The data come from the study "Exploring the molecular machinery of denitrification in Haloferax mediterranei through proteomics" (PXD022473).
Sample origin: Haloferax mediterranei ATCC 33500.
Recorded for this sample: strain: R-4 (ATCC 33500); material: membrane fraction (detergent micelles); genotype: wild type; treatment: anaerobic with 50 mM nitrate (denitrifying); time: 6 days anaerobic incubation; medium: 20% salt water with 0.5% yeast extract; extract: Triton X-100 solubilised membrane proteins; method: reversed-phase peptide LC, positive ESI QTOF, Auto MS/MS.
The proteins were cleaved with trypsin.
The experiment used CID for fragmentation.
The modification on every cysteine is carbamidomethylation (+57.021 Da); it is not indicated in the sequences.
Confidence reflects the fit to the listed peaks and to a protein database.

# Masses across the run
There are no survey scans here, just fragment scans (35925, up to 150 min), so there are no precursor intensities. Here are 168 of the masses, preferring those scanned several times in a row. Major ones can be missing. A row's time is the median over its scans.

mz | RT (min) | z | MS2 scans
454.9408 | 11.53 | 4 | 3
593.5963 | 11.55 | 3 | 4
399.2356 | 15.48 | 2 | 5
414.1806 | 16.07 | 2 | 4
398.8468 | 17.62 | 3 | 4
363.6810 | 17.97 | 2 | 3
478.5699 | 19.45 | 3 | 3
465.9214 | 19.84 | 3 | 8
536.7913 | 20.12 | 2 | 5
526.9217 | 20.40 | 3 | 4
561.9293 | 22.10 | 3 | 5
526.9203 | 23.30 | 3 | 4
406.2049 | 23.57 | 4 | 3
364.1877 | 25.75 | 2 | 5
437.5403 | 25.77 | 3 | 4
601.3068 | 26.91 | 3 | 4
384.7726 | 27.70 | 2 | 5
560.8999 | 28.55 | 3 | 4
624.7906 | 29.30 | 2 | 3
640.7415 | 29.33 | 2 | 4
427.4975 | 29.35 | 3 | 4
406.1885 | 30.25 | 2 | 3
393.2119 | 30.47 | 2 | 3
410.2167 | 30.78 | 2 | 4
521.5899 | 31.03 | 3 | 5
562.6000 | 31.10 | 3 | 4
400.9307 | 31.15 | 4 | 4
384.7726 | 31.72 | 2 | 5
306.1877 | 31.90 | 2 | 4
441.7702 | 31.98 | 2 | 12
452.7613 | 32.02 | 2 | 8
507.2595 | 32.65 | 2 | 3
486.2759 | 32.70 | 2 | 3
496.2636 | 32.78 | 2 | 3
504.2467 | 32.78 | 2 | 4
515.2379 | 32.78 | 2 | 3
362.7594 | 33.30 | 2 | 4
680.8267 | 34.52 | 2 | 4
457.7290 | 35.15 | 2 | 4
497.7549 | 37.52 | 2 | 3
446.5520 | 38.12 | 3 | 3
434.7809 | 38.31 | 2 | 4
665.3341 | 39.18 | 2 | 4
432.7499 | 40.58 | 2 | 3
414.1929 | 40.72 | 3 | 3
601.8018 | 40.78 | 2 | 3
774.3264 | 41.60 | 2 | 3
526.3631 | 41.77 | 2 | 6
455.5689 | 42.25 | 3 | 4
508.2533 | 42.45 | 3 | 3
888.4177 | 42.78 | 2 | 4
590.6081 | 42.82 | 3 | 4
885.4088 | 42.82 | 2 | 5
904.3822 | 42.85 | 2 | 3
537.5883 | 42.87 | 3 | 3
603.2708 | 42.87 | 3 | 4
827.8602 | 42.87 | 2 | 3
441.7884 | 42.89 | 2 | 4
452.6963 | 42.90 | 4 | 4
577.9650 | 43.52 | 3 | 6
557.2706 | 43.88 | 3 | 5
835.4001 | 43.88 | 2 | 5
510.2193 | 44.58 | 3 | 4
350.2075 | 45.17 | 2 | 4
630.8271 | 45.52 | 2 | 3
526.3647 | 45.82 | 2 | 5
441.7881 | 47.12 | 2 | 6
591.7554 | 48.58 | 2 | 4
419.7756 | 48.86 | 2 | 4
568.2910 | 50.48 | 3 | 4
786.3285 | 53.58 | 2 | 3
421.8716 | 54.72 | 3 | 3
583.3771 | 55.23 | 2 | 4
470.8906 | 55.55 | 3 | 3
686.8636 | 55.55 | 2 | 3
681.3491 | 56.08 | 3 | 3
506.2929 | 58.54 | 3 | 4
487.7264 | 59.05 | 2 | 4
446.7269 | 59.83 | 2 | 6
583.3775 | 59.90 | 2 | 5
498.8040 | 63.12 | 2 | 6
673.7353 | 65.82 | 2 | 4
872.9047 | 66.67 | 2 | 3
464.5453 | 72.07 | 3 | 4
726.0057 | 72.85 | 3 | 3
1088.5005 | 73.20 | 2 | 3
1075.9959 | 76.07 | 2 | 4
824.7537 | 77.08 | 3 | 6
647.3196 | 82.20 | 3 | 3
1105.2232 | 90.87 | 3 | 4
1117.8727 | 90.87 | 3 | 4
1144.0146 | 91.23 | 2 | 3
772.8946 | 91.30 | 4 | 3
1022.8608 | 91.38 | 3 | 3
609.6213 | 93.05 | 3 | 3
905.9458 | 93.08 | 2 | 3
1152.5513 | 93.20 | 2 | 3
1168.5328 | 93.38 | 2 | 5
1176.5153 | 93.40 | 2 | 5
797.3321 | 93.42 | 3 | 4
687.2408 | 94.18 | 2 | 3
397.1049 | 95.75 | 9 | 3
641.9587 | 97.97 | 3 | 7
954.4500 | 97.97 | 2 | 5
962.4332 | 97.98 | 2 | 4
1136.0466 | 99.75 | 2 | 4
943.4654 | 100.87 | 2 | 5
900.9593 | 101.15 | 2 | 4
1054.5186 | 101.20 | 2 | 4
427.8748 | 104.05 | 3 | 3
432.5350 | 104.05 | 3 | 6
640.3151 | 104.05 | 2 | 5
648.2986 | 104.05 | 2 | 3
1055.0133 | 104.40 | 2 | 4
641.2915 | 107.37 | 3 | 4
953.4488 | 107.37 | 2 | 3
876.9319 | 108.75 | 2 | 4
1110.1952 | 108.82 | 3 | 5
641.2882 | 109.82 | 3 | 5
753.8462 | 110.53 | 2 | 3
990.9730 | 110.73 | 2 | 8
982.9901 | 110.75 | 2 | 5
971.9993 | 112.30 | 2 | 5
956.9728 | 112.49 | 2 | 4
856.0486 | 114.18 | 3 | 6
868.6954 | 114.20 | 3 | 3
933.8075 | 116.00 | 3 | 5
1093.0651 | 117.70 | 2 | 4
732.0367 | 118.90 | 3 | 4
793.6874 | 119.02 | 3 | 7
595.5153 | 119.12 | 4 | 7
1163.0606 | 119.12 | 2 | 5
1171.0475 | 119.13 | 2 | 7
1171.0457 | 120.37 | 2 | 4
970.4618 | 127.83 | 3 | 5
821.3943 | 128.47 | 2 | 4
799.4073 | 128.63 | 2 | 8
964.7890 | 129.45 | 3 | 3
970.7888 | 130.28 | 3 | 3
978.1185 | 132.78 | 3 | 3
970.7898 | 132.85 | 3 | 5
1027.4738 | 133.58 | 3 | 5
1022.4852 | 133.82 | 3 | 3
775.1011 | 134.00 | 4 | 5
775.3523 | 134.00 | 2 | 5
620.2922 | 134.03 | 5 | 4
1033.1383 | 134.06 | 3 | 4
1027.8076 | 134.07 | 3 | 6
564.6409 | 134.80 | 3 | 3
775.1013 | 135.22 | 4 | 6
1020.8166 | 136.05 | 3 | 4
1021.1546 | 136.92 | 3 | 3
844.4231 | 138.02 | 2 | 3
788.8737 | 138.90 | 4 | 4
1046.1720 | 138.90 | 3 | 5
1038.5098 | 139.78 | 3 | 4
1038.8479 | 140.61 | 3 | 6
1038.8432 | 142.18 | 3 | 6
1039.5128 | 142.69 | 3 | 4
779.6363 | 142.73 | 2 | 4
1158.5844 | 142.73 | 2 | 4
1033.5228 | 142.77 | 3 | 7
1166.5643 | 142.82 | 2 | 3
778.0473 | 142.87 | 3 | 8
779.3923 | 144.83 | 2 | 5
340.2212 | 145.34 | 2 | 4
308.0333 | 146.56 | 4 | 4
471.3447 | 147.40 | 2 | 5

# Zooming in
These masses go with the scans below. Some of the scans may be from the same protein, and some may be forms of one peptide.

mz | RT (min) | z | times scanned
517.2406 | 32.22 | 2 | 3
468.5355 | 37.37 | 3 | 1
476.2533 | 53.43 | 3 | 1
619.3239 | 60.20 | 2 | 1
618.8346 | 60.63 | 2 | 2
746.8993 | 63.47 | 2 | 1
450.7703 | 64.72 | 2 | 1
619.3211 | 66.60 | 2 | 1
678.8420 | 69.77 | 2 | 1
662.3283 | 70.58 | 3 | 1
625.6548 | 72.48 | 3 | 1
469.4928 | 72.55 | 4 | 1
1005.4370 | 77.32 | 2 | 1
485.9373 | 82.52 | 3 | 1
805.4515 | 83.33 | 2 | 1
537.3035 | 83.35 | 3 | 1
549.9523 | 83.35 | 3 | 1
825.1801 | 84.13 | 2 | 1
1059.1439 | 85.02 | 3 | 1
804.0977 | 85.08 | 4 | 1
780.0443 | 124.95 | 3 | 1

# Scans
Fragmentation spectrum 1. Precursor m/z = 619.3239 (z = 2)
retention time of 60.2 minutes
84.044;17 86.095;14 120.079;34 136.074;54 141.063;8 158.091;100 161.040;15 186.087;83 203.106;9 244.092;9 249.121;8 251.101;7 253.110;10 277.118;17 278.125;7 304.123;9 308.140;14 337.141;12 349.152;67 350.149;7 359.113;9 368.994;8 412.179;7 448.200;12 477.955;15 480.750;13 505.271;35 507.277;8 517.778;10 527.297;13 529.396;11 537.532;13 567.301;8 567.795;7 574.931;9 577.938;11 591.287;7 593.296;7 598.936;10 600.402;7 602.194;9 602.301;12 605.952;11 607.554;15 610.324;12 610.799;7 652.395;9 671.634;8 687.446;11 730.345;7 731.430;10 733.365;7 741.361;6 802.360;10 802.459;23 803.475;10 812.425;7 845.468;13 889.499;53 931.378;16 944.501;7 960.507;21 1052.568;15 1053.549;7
Proposed peptide: NAYSN(+0.98)SLGGLIK 50%
Source protein: Halocyanin (hcpH, I3R3R2), if the peptide is right
Marked peaks:
158.09: a2
186.09: b2
349.15: b3
136.07: immonium Y
889.50: y9
802.46: y8
1052.57: y10
86.10: immonium L/I
610.32: precursor-18^2
687.45: y7
517.78: y10-18^2
251.10: int. YS
600.40: y6

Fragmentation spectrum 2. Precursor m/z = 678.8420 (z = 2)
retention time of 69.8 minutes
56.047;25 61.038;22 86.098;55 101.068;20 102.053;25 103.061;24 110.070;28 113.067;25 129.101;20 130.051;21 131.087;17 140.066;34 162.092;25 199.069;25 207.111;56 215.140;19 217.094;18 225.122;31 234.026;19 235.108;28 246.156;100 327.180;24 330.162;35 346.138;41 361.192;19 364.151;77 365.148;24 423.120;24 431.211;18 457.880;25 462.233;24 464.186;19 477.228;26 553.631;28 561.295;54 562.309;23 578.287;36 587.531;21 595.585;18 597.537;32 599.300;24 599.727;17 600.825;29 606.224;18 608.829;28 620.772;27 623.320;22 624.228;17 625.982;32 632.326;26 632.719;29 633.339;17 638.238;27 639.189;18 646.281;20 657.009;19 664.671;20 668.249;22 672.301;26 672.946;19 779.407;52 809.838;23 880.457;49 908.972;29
Proposed peptide: FSELTFAVTDAR 99%
Source protein: DUF7115 domain-containing protein (HFX_2532, I3R7K4)
Marked peaks:
246.16: y2
364.15: b3
207.11: a2
86.10: immonium L/I
561.30: y5
779.41: y7
880.46: y8
346.14: b3-18
578.29: b5
235.11: b2
632.33: y6
477.23: b4
462.23: y4
431.21: int. SELT
217.09: b2-18

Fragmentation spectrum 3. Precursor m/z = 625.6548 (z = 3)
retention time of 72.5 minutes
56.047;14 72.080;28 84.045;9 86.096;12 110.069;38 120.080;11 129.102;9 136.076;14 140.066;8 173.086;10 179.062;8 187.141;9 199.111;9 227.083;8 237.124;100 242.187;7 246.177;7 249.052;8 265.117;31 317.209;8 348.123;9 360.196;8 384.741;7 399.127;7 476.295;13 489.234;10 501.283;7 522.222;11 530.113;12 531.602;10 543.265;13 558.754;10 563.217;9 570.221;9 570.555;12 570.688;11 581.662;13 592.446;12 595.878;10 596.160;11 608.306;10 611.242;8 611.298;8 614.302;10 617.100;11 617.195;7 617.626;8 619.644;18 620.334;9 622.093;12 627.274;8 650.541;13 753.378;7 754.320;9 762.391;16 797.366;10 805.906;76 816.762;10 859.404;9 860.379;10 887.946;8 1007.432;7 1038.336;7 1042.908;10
Proposed peptide: TYSFEHLEHIAETAVK 90%
Source protein: Tryptophanase (tnaA, I3R0J3)
Marked peaks:
237.12: a2
805.91: y14^2
110.07: immonium H
265.12: b2
72.08: immonium V
619.64: precursor-18^3
762.39: y13^2
136.08: immonium Y
86.10: immonium L/I
120.08: immonium F
84.05: immonium E-18
129.10: y1-18
246.18: y2
1007.43: b8

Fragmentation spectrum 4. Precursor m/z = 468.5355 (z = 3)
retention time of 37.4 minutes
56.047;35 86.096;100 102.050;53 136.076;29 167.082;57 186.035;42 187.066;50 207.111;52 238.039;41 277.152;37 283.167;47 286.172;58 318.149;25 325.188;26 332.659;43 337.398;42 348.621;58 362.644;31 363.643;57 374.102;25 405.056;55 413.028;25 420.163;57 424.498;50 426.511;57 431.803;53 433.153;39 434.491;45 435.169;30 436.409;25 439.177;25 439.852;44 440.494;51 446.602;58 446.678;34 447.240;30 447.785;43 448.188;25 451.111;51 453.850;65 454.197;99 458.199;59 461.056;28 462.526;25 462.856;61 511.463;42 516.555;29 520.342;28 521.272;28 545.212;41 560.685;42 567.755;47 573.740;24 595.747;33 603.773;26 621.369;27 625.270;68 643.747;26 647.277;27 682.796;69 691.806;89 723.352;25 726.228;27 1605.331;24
Proposed peptide: no confident match

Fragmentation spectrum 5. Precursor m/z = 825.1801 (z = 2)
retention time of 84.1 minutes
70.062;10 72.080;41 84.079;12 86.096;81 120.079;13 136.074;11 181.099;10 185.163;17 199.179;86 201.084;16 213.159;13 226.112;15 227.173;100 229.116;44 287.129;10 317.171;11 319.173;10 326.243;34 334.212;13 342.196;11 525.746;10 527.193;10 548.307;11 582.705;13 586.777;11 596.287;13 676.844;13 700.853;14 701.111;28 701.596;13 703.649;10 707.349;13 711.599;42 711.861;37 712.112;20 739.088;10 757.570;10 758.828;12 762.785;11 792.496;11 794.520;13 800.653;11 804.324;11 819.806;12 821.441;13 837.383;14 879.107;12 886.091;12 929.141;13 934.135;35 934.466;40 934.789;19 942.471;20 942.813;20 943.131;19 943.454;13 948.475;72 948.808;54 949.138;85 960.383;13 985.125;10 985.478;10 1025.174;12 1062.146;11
Proposed peptide: none found

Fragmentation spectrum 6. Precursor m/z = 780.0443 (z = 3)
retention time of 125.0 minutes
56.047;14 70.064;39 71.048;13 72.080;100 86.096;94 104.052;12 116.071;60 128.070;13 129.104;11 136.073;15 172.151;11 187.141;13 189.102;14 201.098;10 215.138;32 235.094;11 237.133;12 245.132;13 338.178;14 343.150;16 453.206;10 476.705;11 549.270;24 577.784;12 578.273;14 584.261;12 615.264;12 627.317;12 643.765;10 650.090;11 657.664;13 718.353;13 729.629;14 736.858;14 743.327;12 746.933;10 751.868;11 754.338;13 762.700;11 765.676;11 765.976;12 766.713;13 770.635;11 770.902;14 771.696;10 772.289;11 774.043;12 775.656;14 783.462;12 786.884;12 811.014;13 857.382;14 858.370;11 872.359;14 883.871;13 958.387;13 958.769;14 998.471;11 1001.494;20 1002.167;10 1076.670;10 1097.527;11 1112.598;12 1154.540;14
Proposed peptide: LPEDEIDSVVGVVENFEDHVP 90%
Source protein: Small ribosomal subunit protein uS13 (rps13P, I3R8A9)
Marked peaks:
72.08: immonium V
86.10: immonium L/I
116.07: y1
70.06: immonium P
215.14: y2
857.38: y7
1154.54: b11
743.33: y6
774.04: precursor-18^3
584.26: b5
998.47: b9
1097.53: b10

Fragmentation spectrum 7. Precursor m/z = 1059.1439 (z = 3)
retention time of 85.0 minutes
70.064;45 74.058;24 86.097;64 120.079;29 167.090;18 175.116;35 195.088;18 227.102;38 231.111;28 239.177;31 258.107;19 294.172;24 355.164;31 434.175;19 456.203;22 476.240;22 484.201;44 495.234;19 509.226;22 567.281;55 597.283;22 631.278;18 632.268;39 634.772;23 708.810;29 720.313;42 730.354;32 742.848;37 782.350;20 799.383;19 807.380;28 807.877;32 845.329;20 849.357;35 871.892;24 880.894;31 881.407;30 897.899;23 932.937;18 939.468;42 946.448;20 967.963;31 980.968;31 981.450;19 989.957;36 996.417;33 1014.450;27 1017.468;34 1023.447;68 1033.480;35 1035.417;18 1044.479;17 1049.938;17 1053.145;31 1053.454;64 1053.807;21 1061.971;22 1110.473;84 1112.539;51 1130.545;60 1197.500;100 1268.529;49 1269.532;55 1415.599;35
Proposed peptide: GHTVTAYEGTLPEGAEFFASGGFEDEETAR 99%
Source protein: Halocyanin (hcpH, I3R3R2)
Marked peaks:
1197.50: y11
1110.47: y10
1023.45: y19^2
1053.45: y9
86.10: immonium L/I
1130.55: b11
1269.53: y12 13C
567.28: b6
1112.54: b11-18
1268.53: y12
70.06: immonium P
484.20: int. PEGAE
720.31: y6
227.10: int. PE
742.85: b15^2
989.96: b19^2
1415.60: y13
175.12: y1
849.36: y7
1033.48: b20^2
1017.47: b10
996.42: y8
807.88: b16^2 13C
730.35: b7
1053.15: precursor-18^3
880.89: b17^2
980.97: b19-18^2
120.08: immonium F
807.38: b16^2
1014.45: y19-18^2
871.89: b17-18^2
634.77: y12^2
509.23: b10^2
476.24: y4
1061.97: b21^2
258.11: int. EGA
167.09: a2
195.09: b2

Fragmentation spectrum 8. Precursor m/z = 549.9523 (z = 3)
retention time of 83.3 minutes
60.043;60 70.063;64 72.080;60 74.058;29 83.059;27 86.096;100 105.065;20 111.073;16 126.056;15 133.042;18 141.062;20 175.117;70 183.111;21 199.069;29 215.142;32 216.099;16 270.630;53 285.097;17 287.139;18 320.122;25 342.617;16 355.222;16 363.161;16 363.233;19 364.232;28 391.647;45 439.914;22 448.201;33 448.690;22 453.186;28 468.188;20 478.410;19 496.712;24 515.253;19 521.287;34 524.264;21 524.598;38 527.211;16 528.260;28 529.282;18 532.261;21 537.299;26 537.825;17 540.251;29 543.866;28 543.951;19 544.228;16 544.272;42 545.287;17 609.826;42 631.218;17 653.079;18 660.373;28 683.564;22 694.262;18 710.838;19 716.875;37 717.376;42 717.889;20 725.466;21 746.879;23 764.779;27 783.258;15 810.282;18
Proposed peptide: not identified

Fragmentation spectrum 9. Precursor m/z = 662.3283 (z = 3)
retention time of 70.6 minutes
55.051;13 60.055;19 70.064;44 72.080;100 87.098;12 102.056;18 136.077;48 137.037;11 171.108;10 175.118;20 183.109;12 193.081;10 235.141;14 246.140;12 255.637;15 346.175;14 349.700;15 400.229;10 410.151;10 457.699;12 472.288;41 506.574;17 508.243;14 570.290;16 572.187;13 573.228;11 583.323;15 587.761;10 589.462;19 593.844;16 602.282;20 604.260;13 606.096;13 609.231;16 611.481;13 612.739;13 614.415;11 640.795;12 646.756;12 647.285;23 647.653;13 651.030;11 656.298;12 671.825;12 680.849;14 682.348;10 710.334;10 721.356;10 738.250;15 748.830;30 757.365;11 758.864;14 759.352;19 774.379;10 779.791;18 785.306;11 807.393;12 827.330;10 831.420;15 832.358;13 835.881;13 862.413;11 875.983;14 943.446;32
Proposed peptide: no peptide assigned

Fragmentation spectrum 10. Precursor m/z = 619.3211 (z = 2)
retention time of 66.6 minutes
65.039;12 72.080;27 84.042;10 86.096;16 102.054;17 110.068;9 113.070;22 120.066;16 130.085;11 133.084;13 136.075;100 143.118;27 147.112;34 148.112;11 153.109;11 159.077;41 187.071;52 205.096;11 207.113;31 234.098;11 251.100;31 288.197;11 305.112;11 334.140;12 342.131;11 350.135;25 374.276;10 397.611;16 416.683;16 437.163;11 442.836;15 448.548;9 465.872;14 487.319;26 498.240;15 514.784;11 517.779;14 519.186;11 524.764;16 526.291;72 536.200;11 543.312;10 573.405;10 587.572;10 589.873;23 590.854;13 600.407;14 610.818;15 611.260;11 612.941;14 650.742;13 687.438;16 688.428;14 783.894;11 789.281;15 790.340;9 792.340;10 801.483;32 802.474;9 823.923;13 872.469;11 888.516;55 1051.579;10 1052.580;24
Proposed peptide: N(+0.98)AYSNSLGGLIK 90%
Source protein: Halocyanin (hcpH, I3R3R2)
Marked peaks:
136.08: immonium Y
526.29: y10^2
888.52: y9
187.07: b2
159.08: a2
147.11: y1
801.48: y8
251.10: int. YS
487.32: y5
350.14: b3
86.10: immonium L/I
687.44: y7
610.82: precursor-17^2
600.41: y6
517.78: y10-17^2
437.16: b4
130.09: y1-17
1051.58: y10
790.34: b8-18

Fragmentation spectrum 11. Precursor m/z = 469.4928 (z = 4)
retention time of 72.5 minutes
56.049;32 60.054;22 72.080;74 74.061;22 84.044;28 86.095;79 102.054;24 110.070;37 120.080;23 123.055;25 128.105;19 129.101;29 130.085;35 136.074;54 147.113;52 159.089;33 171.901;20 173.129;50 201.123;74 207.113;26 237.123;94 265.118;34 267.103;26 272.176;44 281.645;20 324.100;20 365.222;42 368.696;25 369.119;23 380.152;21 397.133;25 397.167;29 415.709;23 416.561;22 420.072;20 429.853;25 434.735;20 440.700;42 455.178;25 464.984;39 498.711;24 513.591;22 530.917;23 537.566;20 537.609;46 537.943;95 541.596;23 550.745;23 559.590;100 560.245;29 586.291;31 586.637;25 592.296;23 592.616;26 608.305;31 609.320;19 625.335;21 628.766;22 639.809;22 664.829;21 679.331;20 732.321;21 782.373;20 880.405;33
Proposed peptide: TYSFEHLEHIAETAVK 65%
Source protein: Tryptophanase (tnaA, I3R0J3), if the peptide is right
Marked peaks:
237.12: a2
86.10: immonium L/I
72.08: immonium V
201.12: y4-17^2
136.07: immonium Y
147.11: y1
537.61: y14^3
464.98: precursor-18^4
110.07: immonium H
130.09: y1-17
265.12: b2
129.10: y1-18
84.04: immonium E-18
102.05: immonium E
120.08: immonium F
416.56: y11^3
74.06: y1^2
664.83: b11^2

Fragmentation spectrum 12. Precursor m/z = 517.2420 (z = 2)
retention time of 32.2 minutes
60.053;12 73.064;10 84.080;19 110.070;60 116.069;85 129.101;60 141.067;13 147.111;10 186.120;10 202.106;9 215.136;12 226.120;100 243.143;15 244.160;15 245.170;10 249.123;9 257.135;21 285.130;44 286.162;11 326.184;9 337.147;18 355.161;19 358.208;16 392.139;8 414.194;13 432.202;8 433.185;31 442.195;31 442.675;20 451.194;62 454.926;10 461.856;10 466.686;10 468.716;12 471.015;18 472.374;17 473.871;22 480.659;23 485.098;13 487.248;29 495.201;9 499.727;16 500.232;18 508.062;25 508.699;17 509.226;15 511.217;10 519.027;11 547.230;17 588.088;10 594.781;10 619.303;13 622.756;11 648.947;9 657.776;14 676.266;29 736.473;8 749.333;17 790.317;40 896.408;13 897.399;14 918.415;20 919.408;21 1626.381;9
Proposed peptide: HFFDENKP 99%
Source protein: DJ-1/PfpI family protein (pfpI, I3R4A3)
Marked peaks:
116.07: y1
451.19: b7-17^2
110.07: immonium H
285.13: b2
790.32: b6
487.25: y4
676.27: b5
257.14: a2
918.42: b7
84.08: immonium K-17
547.23: b4
749.33: y6
358.21: y3
244.16: y2
896.41: y7
414.19: b3-18
432.20: b3

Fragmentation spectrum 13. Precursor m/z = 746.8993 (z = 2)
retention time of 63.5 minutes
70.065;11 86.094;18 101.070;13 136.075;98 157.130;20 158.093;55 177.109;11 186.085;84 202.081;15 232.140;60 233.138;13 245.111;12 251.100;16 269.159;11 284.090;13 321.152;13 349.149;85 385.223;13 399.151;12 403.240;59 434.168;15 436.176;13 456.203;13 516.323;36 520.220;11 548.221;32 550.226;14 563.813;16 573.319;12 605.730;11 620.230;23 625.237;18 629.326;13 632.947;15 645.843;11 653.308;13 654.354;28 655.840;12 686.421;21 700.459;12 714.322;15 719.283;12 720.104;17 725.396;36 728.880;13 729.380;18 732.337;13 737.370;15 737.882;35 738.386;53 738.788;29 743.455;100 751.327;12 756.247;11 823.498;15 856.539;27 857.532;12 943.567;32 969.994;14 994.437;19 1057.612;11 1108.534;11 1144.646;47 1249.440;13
Proposed peptide: NAYSNSLGGLIK(+43.01)GR 90%
Source protein: Halocyanin (hcpH, I3R3R2)
Marked peaks:
743.46: y7
136.08: immonium Y
349.15: b3
186.09: b2
232.14: y2
403.24: y3
158.09: a2
738.39: precursor-17^2
1144.65: y11
516.32: y4
737.88: precursor-18^2
943.57: y9
654.35: y12^2
856.54: y8
620.23: b6-17
686.42: y6
86.09: immonium L/I
251.10: int. YS
563.81: y11-18^2
202.08: int. SN
550.23: b5
436.18: b4
732.34: b7-18
321.15: a3
645.84: y12-17^2
1057.61: y10

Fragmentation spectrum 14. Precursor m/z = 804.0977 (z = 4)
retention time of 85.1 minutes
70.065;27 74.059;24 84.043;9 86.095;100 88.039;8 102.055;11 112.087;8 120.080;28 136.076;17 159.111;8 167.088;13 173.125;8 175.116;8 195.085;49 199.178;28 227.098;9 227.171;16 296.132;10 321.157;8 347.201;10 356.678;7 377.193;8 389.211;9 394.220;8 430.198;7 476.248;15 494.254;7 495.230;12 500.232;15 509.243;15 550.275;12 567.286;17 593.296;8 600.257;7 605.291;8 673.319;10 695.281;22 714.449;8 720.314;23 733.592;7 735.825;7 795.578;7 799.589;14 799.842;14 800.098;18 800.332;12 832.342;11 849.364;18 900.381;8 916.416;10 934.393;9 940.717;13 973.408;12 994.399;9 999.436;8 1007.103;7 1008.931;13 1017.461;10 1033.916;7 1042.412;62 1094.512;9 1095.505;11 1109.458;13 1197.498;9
Compared with scan 7, the neutral mass is about 37.95 Da heavier. The peaks in common include that scan's b2, b6, b10, y1, y4, y6, y7 and y11. Shifted by that mass, divided by the ion's charge: scan 7's b19^2 to 1008.93, y19^2 to 1042.41.
Proposed peptide: GHTVTAYEGTLPEGAEFFASGGFEDEETAR with a calcium ion in place of two protons (+37.947 Da); the site is not settled 90%
Source protein: Halocyanin (hcpH, I3R3R2)
Marked peaks:
86.10: immonium L/I
1042.41: y19^2
195.09: b2
120.08: immonium F
70.07: immonium P
74.06: immonium T
720.31: y6
800.10: precursor-17^4 13C
849.36: y7
136.08: immonium Y
567.29: b6
500.23: b10-18^2
476.25: y4
509.24: b10^2
799.59: precursor-18^4
799.84: precursor-17^4
1109.46: b22^2
1008.93: b19^2
973.41: b18^2
102.06: immonium E
832.34: y7-17
1017.46: b10
347.20: y3
296.13: b3
916.42: b9
84.04: immonium E-18
1197.50: y11
377.19: b4-18
605.29: y5
175.12: y1
999.44: b10-18
112.09: immonium R-17
88.04: immonium D
430.20: b8^2
1033.92: y19-17^2
356.68: b7-18^2

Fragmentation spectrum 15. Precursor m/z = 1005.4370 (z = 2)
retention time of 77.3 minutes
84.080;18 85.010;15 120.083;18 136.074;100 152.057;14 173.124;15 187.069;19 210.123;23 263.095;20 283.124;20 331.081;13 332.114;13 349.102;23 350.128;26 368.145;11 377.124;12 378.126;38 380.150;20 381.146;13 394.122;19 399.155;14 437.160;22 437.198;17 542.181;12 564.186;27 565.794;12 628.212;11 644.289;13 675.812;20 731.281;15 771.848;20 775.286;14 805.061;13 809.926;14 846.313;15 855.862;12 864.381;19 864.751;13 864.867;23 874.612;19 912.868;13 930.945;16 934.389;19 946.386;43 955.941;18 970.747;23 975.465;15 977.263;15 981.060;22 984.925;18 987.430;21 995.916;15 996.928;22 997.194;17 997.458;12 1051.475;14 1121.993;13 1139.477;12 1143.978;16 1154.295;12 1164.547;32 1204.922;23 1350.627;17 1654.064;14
Proposed peptide: DAYSSGDKLNIADFDDYT 75%
Source protein: Cytochrome B (petA, I3R7V4), if the peptide is right
Marked peaks:
136.07: immonium Y
378.13: int. DFD
1164.55: b11
350.13: b3
437.16: b4
996.93: precursor-17^2
675.81: b13^2
283.12: y2
380.15: y3-18
394.12: int. DDY
864.38: b16^2
187.07: b2
84.08: immonium K-17
120.08: immonium F
1350.63: b13
846.31: y7
1051.48: b10
775.29: y6
855.86: b16-17^2

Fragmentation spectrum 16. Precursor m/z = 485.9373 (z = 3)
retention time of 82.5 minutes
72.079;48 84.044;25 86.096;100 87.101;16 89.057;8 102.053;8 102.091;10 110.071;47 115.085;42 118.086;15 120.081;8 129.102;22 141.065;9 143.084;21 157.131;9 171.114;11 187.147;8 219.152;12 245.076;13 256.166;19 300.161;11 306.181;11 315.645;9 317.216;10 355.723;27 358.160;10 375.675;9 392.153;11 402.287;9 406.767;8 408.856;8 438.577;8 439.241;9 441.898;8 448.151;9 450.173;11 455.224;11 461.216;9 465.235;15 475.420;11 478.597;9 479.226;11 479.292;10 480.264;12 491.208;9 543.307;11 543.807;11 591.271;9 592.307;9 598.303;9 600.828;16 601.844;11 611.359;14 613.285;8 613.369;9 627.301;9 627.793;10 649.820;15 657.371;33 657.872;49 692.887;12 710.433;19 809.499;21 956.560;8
Proposed peptide: AALDEFVVSHLVR 99%
Source protein: DNA binding protein putative transcriptional regulator (acrR, I3R727)
Marked peaks:
86.10: immonium L/I
657.87: y11^2 13C
72.08: immonium V
110.07: immonium H
115.09: a2
657.37: y11^2
355.72: y6^2
84.04: immonium E-18
809.50: y7
143.08: b2
710.43: y6
256.17: b3
600.83: y10^2
87.10: immonium L/I 13C
611.36: y5
245.08: int. DE
480.26: precursor-17^3
692.89: y12^2
543.81: y9^2 13C
306.18: y5^2
543.31: y9^2
358.16: int. LDE
592.31: y10-17^2
438.58: y11^3
956.56: y8
120.08: immonium F

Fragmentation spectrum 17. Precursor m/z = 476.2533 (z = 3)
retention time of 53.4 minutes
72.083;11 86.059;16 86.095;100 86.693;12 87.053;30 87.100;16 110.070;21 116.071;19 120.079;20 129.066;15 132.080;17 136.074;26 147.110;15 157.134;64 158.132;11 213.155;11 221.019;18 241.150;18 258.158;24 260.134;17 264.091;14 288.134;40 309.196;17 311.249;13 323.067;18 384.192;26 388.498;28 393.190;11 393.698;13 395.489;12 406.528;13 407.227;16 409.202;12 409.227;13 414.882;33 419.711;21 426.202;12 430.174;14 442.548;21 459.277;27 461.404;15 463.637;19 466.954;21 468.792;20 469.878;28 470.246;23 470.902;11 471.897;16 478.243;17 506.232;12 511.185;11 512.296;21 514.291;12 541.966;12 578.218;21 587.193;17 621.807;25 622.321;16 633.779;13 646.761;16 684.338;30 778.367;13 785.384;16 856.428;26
Proposed peptide: LATWVATGDLSHR 99%
Source protein: Oxidoreductase (HFX_2166, I3R6J5)
Marked peaks:
86.10: immonium L/I
157.13: a2
684.34: y6
856.43: y8
384.19: y7-18^2
621.81: y11^2
470.25: precursor-18^3
110.07: immonium H
419.71: y8-18^2
512.30: y4
478.24: y9^2
785.38: y7
87.10: immonium L/I 13C
393.19: y7^2
72.08: immonium V

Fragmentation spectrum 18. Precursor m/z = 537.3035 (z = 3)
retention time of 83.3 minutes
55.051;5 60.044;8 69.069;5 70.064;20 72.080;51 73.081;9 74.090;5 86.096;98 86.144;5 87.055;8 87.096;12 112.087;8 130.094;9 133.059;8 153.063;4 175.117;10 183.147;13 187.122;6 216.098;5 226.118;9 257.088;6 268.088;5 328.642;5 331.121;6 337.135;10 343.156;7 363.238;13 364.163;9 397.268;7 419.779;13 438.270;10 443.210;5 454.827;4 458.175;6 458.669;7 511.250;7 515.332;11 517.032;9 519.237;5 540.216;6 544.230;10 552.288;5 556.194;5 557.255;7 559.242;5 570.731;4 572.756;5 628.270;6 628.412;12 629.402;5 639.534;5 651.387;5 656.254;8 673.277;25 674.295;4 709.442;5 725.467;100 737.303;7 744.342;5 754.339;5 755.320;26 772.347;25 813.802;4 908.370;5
Proposed peptide: SQDVENVIPIQVLR 99%
Source protein: Cytochrome B (petA, I3R7V4)
Marked peaks:
725.47: y6
86.10: immonium L/I
72.08: immonium V
755.32: b7-17
673.28: b6
772.35: b7
70.06: immonium P
363.24: y6^2
419.78: y7^2
628.41: y5
515.33: y4
438.27: int. PIQV
175.12: y1
60.04: a1
112.09: immonium R-17
656.25: b6-17
87.06: immonium N
331.12: b3
559.24: b5
754.34: b7-18
216.10: b2

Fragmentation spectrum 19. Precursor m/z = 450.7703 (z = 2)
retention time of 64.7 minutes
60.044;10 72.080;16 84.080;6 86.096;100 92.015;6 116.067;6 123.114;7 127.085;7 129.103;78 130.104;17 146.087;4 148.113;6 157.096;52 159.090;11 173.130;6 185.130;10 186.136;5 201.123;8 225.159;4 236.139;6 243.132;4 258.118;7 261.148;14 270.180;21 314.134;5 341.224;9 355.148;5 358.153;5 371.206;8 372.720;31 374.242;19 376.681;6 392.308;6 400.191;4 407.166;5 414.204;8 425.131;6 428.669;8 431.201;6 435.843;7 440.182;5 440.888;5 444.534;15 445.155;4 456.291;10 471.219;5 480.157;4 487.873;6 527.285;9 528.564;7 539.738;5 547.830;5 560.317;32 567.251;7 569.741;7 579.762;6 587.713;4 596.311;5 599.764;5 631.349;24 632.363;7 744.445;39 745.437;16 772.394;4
Proposed peptide: GVIAWLNK 90%
Source protein: Cytochrome B (petA, I3R7V4)
Marked peaks:
86.10: immonium L/I
129.10: a2
157.10: b2
744.45: y6
560.32: y4
372.72: y6^2
631.35: y5
270.18: b3
374.24: y3
130.10: a2 13C
72.08: immonium V
159.09: immonium W
341.22: b4
371.21: int. IAW
84.08: immonium K-17

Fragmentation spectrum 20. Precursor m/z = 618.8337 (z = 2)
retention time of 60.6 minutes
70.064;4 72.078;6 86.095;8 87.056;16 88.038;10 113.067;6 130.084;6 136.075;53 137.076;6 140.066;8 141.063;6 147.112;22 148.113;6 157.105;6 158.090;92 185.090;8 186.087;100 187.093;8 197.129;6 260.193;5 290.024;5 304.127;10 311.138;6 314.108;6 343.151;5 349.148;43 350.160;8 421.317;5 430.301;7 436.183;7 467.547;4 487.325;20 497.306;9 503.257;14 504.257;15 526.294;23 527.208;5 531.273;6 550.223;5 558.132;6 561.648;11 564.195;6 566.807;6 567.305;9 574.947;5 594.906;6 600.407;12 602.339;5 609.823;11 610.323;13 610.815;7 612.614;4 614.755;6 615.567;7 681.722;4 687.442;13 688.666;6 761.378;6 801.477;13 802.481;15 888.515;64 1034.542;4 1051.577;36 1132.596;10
Compared with scan 10, the neutral mass is about 0.97 Da lighter. Recurring here: scan 10's y1, y5, y6, y7, y8, y9, y10 and y10^2. Moved by the same mass: scan 10's b4 to 436.18.
Proposed peptide: NAYSNSLGGLIK 99%
Source protein: Halocyanin (hcpH, I3R3R2)
Marked peaks:
186.09: b2
158.09: a2
888.52: y9
136.08: immonium Y
349.15: b3
1051.58: y10
526.29: y10^2
147.11: y1
487.33: y5
87.06: a1
801.48: y8
687.44: y7
610.32: precursor-17^2
600.41: y6
609.82: precursor-18^2
86.10: immonium L/I
430.30: y4
436.18: b4
130.08: y1-17
260.19: y2
550.22: b5
1034.54: y10-17

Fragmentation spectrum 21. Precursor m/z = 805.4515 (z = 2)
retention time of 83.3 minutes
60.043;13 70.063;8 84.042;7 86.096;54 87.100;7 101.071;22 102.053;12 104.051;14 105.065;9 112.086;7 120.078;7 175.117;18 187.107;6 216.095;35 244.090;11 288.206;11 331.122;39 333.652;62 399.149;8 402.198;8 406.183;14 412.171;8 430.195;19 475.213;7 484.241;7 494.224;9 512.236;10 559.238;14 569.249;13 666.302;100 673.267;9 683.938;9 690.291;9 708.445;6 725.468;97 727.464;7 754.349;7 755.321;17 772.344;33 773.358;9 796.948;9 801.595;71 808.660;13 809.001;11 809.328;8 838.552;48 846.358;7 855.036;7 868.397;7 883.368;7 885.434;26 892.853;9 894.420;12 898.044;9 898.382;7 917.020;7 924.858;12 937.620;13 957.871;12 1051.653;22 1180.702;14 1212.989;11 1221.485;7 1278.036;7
Same neutral mass as scan 18, at another charge and at about the same time. Shared peaks include that scan's b2, b3, b5, b6, b7, y1 and y6.
Proposed peptide: SQDVENVIPIQVLR 99%
Source protein: Cytochrome B (petA, I3R7V4)
Marked peaks:
725.47: y6
86.10: immonium L/I
838.55: y7
331.12: b3
216.10: b2
772.34: b7
885.43: b8
1051.65: y9
101.07: immonium Q
430.20: b4
175.12: y1
755.32: b7-17
559.24: b5
1180.70: y10
60.04: a1
937.62: y8
102.05: immonium E
288.21: y2
796.95: precursor-17^2
673.27: b6
402.20: a4
70.06: immonium P
87.10: immonium L/I 13C
868.40: b8-17
754.35: b7-18
112.09: immonium R-17
708.45: y6-17

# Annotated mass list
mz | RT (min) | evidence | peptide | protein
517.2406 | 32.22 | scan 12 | HFFDENKP | pfpI
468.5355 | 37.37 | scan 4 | unassigned | -
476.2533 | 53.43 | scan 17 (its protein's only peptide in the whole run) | LATWVATGDLSHR | Oxidoreductase (I3R6J5) (rests on one peptide)
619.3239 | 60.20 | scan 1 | NAYSN(+0.98)SLGGLIK (only a guess) | hcpH, if the peptide is right
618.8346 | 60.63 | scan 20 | NAYSNSLGGLIK | hcpH
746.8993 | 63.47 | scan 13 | NAYSNSLGGLIK(+43.01)GR | hcpH
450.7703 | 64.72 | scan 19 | GVIAWLNK | petA
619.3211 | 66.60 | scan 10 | N(+0.98)AYSNSLGGLIK | hcpH
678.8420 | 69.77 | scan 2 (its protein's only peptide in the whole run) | FSELTFAVTDAR | DUF7115 domain-containing protein (I3R7K4) (rests on one peptide)
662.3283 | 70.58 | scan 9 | unassigned | -
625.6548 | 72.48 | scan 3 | TYSFEHLEHIAETAVK | tnaA
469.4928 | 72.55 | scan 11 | TYSFEHLEHIAETAVK (uncertain) | tnaA, if the peptide is right
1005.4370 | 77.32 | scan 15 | DAYSSGDKLNIADFDDYT (uncertain) | petA, if the peptide is right
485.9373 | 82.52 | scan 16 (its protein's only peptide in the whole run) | AALDEFVVSHLVR | acrR (rests on one peptide)
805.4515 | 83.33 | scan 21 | SQDVENVIPIQVLR | petA
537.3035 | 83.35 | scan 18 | SQDVENVIPIQVLR | petA
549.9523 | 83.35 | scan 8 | unassigned | -
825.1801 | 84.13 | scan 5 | unassigned | -
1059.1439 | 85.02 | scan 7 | GHTVTAYEGTLPEGAEFFASGGFEDEETAR | hcpH
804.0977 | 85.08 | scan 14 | GHTVTAYEGTLPEGAEFFASGGFEDEETAR with a calcium ion in place of two protons (+37.947 Da) (unlocalised) | hcpH
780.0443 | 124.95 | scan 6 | LPEDEIDSVVGVVENFEDHVP | rps13P

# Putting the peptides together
- Scans 7, 10, 13, 14 and 20: 3 peptides of Halocyanin (hcpH, I3R3R2). These scans cover residues 72-115 of its 148 residues. Scan 1 may belong here too.
- Scans 18, 19 and 21: 2 peptides of Cytochrome B (petA, I3R7V4). These scans cover residues 188-201 and 222-229 of its 281 residues. Scan 15 may belong here too.